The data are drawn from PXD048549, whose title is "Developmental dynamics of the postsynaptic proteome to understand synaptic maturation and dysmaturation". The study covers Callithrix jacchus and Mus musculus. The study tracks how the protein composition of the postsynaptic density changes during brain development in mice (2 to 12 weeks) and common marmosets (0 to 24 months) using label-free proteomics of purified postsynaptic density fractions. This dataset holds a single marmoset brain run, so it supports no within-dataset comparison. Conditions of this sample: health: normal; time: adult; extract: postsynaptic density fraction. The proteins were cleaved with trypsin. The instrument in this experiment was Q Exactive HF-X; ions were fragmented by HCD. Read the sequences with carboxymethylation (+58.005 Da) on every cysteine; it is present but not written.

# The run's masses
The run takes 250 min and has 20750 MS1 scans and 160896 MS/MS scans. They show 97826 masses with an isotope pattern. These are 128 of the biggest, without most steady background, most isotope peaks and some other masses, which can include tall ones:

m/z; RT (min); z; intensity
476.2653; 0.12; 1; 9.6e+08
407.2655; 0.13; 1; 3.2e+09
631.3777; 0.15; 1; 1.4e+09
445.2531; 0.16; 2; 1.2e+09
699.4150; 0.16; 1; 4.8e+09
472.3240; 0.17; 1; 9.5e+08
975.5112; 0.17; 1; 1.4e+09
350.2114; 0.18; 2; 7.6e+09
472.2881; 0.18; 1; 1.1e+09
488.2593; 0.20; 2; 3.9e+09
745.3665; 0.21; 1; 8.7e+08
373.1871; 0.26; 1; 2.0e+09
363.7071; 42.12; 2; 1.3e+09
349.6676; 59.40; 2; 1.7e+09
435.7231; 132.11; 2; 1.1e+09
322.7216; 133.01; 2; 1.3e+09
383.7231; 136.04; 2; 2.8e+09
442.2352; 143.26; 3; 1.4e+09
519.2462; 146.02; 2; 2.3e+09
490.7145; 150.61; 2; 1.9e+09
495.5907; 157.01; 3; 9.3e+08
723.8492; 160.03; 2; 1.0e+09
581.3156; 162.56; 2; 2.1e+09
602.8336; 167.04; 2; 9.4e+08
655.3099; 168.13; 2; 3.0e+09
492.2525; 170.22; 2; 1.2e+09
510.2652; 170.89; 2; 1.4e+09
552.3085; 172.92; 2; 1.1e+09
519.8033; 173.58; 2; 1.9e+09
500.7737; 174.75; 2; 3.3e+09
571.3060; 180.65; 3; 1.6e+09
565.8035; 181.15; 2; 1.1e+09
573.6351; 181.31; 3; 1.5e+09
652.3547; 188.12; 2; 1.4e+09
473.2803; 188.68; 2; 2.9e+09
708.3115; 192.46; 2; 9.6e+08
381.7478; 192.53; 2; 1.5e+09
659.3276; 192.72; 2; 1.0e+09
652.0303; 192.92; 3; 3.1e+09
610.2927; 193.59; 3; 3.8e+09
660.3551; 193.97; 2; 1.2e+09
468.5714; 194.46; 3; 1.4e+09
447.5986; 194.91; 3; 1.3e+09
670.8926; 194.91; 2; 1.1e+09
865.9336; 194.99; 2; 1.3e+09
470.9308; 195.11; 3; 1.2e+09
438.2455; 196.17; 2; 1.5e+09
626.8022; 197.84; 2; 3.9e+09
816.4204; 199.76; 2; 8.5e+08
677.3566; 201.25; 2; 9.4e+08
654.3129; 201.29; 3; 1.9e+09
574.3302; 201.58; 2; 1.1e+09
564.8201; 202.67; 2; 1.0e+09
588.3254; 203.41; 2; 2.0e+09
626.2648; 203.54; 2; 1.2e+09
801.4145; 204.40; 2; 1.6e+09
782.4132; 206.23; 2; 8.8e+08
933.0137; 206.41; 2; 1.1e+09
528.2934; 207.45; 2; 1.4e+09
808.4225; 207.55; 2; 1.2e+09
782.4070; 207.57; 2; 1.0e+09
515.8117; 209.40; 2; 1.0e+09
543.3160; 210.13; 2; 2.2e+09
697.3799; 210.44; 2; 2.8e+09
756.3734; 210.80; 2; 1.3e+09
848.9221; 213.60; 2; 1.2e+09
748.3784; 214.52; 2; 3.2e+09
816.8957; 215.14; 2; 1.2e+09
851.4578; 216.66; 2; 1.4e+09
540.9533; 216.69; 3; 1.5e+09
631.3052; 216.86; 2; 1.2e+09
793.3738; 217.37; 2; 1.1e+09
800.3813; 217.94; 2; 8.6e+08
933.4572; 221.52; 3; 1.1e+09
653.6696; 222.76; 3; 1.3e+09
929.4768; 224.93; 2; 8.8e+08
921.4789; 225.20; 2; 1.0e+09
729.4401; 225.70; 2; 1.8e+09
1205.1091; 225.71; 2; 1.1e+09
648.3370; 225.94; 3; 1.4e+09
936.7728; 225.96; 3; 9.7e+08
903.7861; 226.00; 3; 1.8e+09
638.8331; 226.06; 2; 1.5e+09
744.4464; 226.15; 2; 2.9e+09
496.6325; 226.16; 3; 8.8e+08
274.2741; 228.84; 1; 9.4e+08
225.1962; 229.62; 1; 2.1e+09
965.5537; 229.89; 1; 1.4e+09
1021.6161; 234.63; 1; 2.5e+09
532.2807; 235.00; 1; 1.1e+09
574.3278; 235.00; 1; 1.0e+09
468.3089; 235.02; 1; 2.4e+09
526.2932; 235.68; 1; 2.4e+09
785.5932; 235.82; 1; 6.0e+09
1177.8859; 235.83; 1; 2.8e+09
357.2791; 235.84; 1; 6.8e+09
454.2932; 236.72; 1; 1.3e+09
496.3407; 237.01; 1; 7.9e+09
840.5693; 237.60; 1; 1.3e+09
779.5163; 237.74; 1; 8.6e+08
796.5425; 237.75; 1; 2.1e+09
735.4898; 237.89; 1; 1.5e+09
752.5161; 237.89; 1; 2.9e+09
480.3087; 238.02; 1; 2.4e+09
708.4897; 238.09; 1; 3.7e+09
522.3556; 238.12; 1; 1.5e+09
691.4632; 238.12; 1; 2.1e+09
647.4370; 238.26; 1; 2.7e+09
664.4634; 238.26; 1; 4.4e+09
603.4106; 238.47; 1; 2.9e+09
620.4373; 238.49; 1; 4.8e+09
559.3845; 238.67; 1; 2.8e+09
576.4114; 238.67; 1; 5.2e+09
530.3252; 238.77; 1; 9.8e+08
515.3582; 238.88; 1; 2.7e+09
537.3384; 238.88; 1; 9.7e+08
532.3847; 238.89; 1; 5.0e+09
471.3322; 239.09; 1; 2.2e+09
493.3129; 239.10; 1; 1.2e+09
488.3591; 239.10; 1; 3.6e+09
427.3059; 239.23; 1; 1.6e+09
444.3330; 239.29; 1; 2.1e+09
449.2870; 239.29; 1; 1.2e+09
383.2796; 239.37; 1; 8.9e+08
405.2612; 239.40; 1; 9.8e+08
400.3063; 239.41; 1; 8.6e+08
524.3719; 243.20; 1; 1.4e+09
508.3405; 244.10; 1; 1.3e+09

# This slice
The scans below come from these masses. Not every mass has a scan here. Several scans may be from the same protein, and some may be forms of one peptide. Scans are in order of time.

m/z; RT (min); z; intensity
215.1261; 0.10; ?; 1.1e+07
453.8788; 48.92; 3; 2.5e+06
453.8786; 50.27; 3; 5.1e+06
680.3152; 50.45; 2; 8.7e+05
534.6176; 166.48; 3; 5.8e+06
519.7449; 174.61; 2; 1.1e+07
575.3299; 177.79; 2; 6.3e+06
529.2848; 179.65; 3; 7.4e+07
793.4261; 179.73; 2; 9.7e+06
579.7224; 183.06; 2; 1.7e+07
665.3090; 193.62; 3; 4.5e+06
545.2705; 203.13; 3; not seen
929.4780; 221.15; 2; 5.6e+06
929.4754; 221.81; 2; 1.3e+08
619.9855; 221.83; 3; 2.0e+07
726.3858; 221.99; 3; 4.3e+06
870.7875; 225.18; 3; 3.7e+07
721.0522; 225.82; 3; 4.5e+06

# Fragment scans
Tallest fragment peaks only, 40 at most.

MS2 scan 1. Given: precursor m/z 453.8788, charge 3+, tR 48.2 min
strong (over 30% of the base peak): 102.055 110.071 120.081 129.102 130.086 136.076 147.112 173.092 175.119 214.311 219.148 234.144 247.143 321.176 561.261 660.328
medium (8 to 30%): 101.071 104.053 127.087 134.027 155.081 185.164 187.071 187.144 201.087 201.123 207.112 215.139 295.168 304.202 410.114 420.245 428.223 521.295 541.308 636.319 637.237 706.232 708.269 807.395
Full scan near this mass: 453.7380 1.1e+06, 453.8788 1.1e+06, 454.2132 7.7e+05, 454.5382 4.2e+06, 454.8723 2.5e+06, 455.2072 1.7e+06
Peaks accounted for: 147.11 = y(1), 234.14 = y(2), 428.22 = y(4), 541.31 = y(5), 706.23 = b(6), 129.10 = y(1)-H2O, 130.09 = y(1)-NH3, 102.06 = immonium E, 110.07 = immonium H
Top hit: KGDDCELLGHSK
Estimated probability: 0.90
Protein: Elongation factor Tu (TUFM, F7IMS0)
Probably co-isolated: ECHLNADTVSSK (3+, m/z 454.54): 321.18 = y(3), 420.25 = y(4), 521.30 = y(5), 636.32 = y(6)

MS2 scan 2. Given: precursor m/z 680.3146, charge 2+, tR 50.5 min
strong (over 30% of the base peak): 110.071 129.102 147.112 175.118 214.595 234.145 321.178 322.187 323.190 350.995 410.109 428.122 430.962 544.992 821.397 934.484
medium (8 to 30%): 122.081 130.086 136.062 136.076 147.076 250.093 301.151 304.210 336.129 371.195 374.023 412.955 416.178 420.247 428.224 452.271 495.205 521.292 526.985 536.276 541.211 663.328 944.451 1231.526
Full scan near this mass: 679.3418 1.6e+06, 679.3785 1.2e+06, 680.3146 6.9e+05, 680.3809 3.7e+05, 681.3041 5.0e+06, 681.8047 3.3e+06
The same neutral mass as scan 1, at another charge, but 2 min later. The peaks in common include scan 1's y(1), y(2) and y(4).
Peaks accounted for: 147.11 = y(1), 234.15 = y(2), 428.22 = y(4), 944.45 = y(8), 1231.53 = y(11), 301.15 = b(3), 416.18 = b(4), 129.10 = y(1)-H2O, 130.09 = y(1)-NH3, 110.07 = immonium H
Top hit: KGDDCELLGHSK
Estimated probability: 0.99
Protein: Elongation factor Tu (TUFM, F7IMS0)

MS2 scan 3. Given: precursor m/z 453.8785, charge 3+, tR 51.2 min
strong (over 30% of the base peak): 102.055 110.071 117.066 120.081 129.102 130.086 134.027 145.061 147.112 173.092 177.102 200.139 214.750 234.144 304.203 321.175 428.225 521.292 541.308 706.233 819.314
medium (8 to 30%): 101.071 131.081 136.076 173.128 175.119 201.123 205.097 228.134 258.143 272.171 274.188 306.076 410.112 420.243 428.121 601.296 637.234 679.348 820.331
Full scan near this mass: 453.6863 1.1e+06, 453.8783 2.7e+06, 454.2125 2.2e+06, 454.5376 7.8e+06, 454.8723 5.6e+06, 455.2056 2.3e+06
The same precursor as scan 1, but 3 min later. The peaks in common include that scan's b(6), y(1), y(2), y(4) and y(5).
Peaks accounted for: 147.11 = y(1), 234.14 = y(2), 428.23 = y(4), 541.31 = y(5), 706.23 = b(6), 819.31 = b(7), 129.10 = y(1)-H2O, 130.09 = y(1)-NH3, 177.10 = y(3)-H2O^2, 102.06 = immonium E, 110.07 = immonium H
Top hit: KGDDCELLGHSK
Estimated probability: 0.90
Protein: Elongation factor Tu (TUFM, F7IMS0)

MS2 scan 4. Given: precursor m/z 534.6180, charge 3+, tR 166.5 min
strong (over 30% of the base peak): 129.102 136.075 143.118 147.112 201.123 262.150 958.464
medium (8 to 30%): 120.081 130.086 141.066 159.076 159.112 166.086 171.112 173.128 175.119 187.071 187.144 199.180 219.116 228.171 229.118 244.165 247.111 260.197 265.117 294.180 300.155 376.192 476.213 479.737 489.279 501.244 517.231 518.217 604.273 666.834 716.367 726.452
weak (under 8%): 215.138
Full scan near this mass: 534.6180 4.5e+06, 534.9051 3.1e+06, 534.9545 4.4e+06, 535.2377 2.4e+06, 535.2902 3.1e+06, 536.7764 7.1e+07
Peaks accounted for: 147.11 = y(1), 244.17 = y(2), 476.21 = y(4), 604.27 = y(5), 958.46 = y(9), 479.74 = y(9)^2, 666.83 = y(12)^2, 716.37 = y(13)^2, 171.11 = b(2), 129.10 = y(1)-H2O, 130.09 = y(1)-NH3, 143.12 = a(2)
Top hit: GLVM[Oxidation]VKPGSIQACPK
Estimated probability: 0.99
Protein: Elongation factor Tu (TUFM, F7IMS0)

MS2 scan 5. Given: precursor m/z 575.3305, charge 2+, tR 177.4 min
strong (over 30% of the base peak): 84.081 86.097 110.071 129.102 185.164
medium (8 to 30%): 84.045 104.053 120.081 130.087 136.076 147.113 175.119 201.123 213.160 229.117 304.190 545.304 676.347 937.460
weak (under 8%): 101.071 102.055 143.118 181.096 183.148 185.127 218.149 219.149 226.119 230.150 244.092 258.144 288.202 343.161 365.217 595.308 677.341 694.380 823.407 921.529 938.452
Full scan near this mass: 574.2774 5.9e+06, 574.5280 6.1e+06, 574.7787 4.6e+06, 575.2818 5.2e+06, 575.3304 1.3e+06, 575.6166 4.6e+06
Peaks accounted for: none
Top hit: no confident match

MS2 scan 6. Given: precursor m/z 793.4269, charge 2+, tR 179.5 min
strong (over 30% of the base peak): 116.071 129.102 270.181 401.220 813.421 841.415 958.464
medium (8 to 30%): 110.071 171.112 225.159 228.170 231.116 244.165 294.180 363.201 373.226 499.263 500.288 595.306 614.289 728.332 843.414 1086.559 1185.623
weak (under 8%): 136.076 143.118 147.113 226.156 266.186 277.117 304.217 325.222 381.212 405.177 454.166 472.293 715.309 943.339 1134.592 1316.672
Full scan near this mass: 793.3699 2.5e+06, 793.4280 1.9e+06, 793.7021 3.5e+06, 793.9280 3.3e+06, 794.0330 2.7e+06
Against scan 4, the neutral mass is about 15.99 Da lighter. Shared peaks include that scan's b(2), y(1), y(2) and y(9).
Peaks accounted for: 147.11 = y(1), 244.17 = y(2), 405.18 = y(3), 958.46 = y(9), 1086.56 = y(10), 1185.62 = y(11), 1316.67 = y(12), 171.11 = b(2), 270.18 = b(3), 401.22 = b(4), 500.29 = b(5), 129.10 = y(1)-H2O, 226.16 = y(2)-H2O, 143.12 = a(2), 373.23 = a(4), 472.29 = a(5), 325.22 = int(VKP)
Top hit: GLVMVKPGSIQACPK
Estimated probability: 0.99
Protein: Elongation factor Tu (TUFM, F7IMS0)

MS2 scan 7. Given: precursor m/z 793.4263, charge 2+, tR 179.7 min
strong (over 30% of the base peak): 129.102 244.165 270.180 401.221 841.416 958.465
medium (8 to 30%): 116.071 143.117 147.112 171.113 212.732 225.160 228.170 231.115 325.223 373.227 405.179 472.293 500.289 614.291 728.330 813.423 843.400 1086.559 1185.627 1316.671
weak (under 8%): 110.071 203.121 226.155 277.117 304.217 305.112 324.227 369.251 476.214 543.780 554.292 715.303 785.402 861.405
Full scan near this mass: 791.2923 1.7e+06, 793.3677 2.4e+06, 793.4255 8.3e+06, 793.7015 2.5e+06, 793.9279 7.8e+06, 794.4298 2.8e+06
The same precursor as scan 6 and at about the same time. Recurring here: scan 6's b(5), y(1), y(2), y(3), y(9), y(10), y(11) and y(12).
Peaks accounted for: 147.11 = y(1), 244.17 = y(2), 405.18 = y(3), 476.21 = y(4), 861.41 = y(8), 958.47 = y(9), 1086.56 = y(10), 543.78 = y(10)^2, 1185.63 = y(11), 1316.67 = y(12), 171.11 = b(2), 270.18 = b(3), 401.22 = b(4), 500.29 = b(5), 129.10 = y(1)-H2O, 226.16 = y(2)-H2O, 843.40 = y(8)-H2O, 143.12 = a(2), 373.23 = a(4), 472.29 = a(5), 203.12 = int(VM-CO), 228.17 = int(VK), 231.12 = int(VM), 325.22 = int(VKP), 554.29 = int(PGSIQA)
Top hit: GLVMVKPGSIQACPK
Estimated probability: 0.99
Protein: Elongation factor Tu (TUFM, F7IMS0)

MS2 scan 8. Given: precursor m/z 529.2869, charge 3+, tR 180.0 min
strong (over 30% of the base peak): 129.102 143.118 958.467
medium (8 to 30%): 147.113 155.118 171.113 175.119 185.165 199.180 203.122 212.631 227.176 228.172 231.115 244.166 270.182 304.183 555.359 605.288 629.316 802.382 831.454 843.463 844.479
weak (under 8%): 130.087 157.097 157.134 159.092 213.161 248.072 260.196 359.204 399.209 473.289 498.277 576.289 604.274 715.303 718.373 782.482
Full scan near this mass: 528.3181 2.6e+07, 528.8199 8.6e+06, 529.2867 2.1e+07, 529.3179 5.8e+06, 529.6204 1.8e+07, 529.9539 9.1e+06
The same neutral mass as scan 6, at another charge. The peaks in common include that scan's b(2), b(3), y(1), y(2) and y(9).
Peaks accounted for: 147.11 = y(1), 244.17 = y(2), 604.27 = y(5), 958.47 = y(9), 171.11 = b(2), 270.18 = b(3), 129.10 = y(1)-H2O, 130.09 = y(1)-NH3, 143.12 = a(2)
Top hit: GLVMVKPGSIQACPK
Estimated probability: 0.90
Protein: Elongation factor Tu (TUFM, F7IMS0)

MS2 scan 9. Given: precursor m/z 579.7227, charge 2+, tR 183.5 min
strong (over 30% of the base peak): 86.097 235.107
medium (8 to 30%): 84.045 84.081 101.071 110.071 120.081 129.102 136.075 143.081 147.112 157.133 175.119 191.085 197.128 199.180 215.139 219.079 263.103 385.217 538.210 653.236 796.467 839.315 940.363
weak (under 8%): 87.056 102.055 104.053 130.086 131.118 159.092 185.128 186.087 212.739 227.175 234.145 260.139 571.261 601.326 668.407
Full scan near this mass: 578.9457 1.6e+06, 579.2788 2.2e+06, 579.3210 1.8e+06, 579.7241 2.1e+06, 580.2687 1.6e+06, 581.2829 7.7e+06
Peaks accounted for: 175.12 = y(1), 538.21 = y(4), 653.24 = y(5), 839.32 = y(6), 940.36 = y(7), 219.08 = b(2), 191.09 = a(2), 104.05 = immonium M, 159.09 = immonium W
Top hit: SMTWDMACR
Estimated probability: 0.99
Protein: Elongation factor Tu (TUFM, F7IMS0)

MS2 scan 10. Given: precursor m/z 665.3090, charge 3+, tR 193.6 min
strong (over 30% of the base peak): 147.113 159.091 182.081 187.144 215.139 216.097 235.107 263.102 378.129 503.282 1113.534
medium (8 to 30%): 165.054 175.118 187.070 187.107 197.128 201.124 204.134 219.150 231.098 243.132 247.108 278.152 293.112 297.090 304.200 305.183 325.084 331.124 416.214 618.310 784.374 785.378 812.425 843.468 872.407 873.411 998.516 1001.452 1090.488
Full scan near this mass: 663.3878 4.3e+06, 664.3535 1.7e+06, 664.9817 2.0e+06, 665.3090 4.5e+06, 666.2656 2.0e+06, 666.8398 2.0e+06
Peaks accounted for: 147.11 = y(1), 204.13 = y(2), 305.18 = y(3), 503.28 = y(5), 618.31 = y(6), 1090.49 = y(10), 263.10 = b(2), 378.13 = b(3), 187.11 = y(2)-NH3, 235.11 = a(2)
Top hit: FDDVVTNLGN[Deamidated]HYDPTTGK
Estimated probability: 0.80
Alternatives: FDDVVTN[Deamidated]LGNHYDPTTGK, probability 0.05
Protein: Complement C1q-like protein 3 (C1ql3, Q9ESN4, Mus musculus) (or a close relative)

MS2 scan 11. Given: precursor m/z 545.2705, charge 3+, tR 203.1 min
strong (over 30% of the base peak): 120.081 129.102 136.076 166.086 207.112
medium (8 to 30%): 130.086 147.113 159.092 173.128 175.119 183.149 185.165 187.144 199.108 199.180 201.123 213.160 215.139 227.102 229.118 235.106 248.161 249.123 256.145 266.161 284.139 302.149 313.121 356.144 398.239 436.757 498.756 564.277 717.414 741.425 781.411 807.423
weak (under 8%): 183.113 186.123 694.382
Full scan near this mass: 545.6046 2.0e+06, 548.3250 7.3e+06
Peaks accounted for: 166.09 = y(1), 266.16 = b(2), 498.76 = b(8)^2, 564.28 = b(9)^2, 120.08 = immonium F, 136.08 = immonium Y
Top hit: HKPFVSHYMPIMF
Estimated probability: 0.60
Alternatives: SFYPEEVSSM[Oxidation]VLTK selected as M+1, probability 0.20
Protein: Elongation factor Tu (TUFM, F7IMS0), if the peptide is right

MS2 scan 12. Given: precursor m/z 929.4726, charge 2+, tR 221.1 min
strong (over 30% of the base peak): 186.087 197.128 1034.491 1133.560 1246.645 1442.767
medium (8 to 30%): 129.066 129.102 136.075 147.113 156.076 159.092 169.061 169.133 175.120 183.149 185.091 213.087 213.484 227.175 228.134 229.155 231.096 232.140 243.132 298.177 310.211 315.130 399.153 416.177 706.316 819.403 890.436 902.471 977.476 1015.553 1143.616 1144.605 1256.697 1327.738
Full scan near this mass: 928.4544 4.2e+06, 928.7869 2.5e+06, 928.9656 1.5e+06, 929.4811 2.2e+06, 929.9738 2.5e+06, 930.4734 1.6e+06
Peaks accounted for: 175.12 = y(1), 232.14 = y(2), 706.32 = y(6), 819.40 = y(7), 890.44 = y(8), 977.48 = y(9), 1034.49 = y(10), 1133.56 = y(11), 1246.65 = y(12), 1442.77 = y(14), 186.09 = b(2), 315.13 = b(3), 416.18 = b(4), 169.06 = b(2)-NH3, 399.15 = b(4)-NH3, 169.13 = int(PV-CO), 197.13 = int(PV), 213.09 = int(ET-H2O), 231.10 = int(ET), 243.13 = int(LE), 298.18 = int(TPV), 310.21 = int(PVI)
Top hit: GQETPVIVGSALCALEGR
Estimated probability: 0.99
Protein: Elongation factor Tu (TUFM, F7IMS0)

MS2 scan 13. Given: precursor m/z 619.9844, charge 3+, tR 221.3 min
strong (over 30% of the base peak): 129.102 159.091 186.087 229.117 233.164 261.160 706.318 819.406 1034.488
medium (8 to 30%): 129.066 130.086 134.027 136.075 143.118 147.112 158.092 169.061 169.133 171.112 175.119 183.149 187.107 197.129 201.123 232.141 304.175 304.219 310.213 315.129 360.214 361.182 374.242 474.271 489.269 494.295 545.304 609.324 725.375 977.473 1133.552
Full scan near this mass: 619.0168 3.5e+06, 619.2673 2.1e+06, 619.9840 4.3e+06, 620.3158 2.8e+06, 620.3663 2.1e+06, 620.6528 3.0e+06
Same neutral mass as scan 12, at another charge and at about the same time. Shared peaks include scan 12's b(3), y(1), y(2), y(6), y(7), y(9), y(10) and y(11).
Peaks accounted for: 175.12 = y(1), 232.14 = y(2), 361.18 = y(3), 474.27 = y(4), 545.30 = y(5), 706.32 = y(6), 819.41 = y(7), 977.47 = y(9), 1034.49 = y(10), 1133.55 = y(11), 186.09 = b(2), 315.13 = b(3), 725.38 = b(7), 169.06 = b(2)-NH3, 158.09 = a(2), 169.13 = int(PV-CO), 197.13 = int(PV), 310.21 = int(PVI)
Top hit: GQETPVIVGSALCALEGR
Estimated probability: 0.99
Protein: Elongation factor Tu (TUFM, F7IMS0)

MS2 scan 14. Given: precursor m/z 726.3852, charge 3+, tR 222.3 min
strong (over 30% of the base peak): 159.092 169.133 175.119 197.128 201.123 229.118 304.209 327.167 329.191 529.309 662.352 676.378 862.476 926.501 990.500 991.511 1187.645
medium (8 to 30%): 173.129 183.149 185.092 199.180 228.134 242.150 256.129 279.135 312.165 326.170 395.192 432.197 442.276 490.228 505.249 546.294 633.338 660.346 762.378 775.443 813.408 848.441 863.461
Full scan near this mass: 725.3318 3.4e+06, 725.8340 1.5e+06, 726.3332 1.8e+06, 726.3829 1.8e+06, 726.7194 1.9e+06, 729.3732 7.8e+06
Peaks accounted for: 175.12 = y(1), 329.19 = y(3), 442.28 = y(4), 529.31 = y(5), 676.38 = y(6), 775.44 = y(7), 862.48 = y(8), 991.51 = y(9), 1187.65 = y(11), 229.12 = b(2), 990.50 = b(8), 312.17 = y(3)-NH3, 926.50 = b(8)-CH4SO, 201.12 = a(2), 169.13 = int(PV-CO), 197.13 = int(PV), 326.17 = int(PVE), 505.25 = int(PFLM[Oxidation])
Top hit: DLEKPFLM[Oxidation]PVESVFSIPGR
Estimated probability: 0.99
Protein: Elongation factor Tu (TUFM, F7IMS0)

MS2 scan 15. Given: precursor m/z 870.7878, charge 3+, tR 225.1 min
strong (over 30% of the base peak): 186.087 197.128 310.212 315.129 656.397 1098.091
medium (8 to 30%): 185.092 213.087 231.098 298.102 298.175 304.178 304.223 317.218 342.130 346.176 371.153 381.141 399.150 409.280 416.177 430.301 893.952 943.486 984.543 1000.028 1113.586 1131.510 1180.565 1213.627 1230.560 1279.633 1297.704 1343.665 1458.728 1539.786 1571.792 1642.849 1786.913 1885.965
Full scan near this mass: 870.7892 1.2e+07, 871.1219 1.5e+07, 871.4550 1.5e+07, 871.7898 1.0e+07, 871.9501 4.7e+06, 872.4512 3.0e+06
Compared with scan 13, the neutral mass is about 752.41 Da heavier. Shared peaks include that scan's b(2) and b(3). Shifted by that mass: that scan's y(2) to 984.54 (y(9) here), y(3) to 1113.59 (y(10) here), y(5) to 1297.70 (y(12) here), y(6) to 1458.73 (y(13) here), y(10) to 1786.91 (y(17) here).
Peaks accounted for: 317.22 = y(3), 430.30 = y(4), 656.40 = y(6), 984.54 = y(9), 1113.59 = y(10), 1297.70 = y(12), 1458.73 = y(13), 1642.85 = y(15), 1786.91 = y(17), 893.95 = y(17)^2, 1885.97 = y(18), 943.49 = y(18)^2, 1000.03 = y(19)^2, 1098.09 = y(21)^2, 186.09 = b(2), 315.13 = b(3), 416.18 = b(4), 298.10 = b(3)-NH3, 399.15 = b(4)-NH3, 185.09 = int(DP-CO), 197.13 = int(PV), 213.09 = int(DP), 231.10 = int(ET), 298.18 = int(TPV), 310.21 = int(PVI), 342.13 = int(DPE), 409.28 = int(PVIV)
Top hit: GQETPVIVGSALCALEGRDPELGLK
Estimated probability: 0.99
Protein: Elongation factor Tu (TUFM, F7IMS0)

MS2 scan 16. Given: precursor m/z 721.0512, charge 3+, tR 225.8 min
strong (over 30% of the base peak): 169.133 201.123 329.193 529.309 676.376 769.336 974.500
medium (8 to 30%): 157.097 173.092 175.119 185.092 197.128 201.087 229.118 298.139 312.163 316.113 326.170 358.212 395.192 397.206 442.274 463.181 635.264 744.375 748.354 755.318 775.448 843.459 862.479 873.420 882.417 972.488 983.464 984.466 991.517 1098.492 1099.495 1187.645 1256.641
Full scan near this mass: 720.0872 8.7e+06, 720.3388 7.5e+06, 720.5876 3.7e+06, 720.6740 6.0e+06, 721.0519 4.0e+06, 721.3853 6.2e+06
Against scan 14, this peptide measures about 16.00 Da lighter. Shared peaks include that scan's y(3), y(4), y(5), y(6), y(7), y(8), y(9) and y(11). Moved by the same mass: that scan's b(8) to 974.50.
Peaks accounted for: 175.12 = y(1), 329.19 = y(3), 442.27 = y(4), 529.31 = y(5), 676.38 = y(6), 775.45 = y(7), 862.48 = y(8), 991.52 = y(9), 1187.65 = y(11), 229.12 = b(2), 843.46 = b(7), 974.50 = b(8), 312.16 = y(3)-NH3, 201.12 = a(2), 169.13 = int(PV-CO), 197.13 = int(PV), 326.17 = int(PVE), 358.21 = int(PFL)
Top hit: DLEKPFLMPVESVFSIPGR
Estimated probability: 0.99
Protein: Elongation factor Tu (TUFM, F7IMS0)

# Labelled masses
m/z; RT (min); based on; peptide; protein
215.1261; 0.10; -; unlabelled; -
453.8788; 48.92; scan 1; KGDDCELLGHSK; TUFM
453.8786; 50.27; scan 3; KGDDCELLGHSK; TUFM
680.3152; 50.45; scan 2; KGDDCELLGHSK; TUFM
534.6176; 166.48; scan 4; GLVM[Oxidation]VKPGSIQACPK; TUFM
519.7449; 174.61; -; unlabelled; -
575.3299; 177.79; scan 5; unlabelled; -
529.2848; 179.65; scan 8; GLVMVKPGSIQACPK; TUFM
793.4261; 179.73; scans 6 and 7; GLVMVKPGSIQACPK; TUFM
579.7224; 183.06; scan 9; SMTWDMACR; TUFM
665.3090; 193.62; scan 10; FDDVVTNLGN[Deamidated]HYDPTTGK (site uncertain); C1ql3 (or a close relative)
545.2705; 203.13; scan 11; HKPFVSHYMPIMF (uncertain); TUFM, if the peptide is right
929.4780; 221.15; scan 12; GQETPVIVGSALCALEGR; TUFM
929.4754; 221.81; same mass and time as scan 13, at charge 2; GQETPVIVGSALCALEGR; TUFM
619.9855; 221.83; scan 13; GQETPVIVGSALCALEGR; TUFM
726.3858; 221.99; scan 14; DLEKPFLM[Oxidation]PVESVFSIPGR; TUFM
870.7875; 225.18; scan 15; GQETPVIVGSALCALEGRDPELGLK; TUFM
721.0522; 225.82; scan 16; DLEKPFLMPVESVFSIPGR; TUFM

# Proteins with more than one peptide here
- Scans 1, 2, 3, 4, 6, 7, 8, 9, 12, 13, 14, 15 and 16: 6 peptides of Elongation factor Tu (TUFM, F7IMS0). These scans cover residues 213-237, 256-274, 289-300, 340-354 and 383-391 of its 455 residues. Scan 11 may belong here too.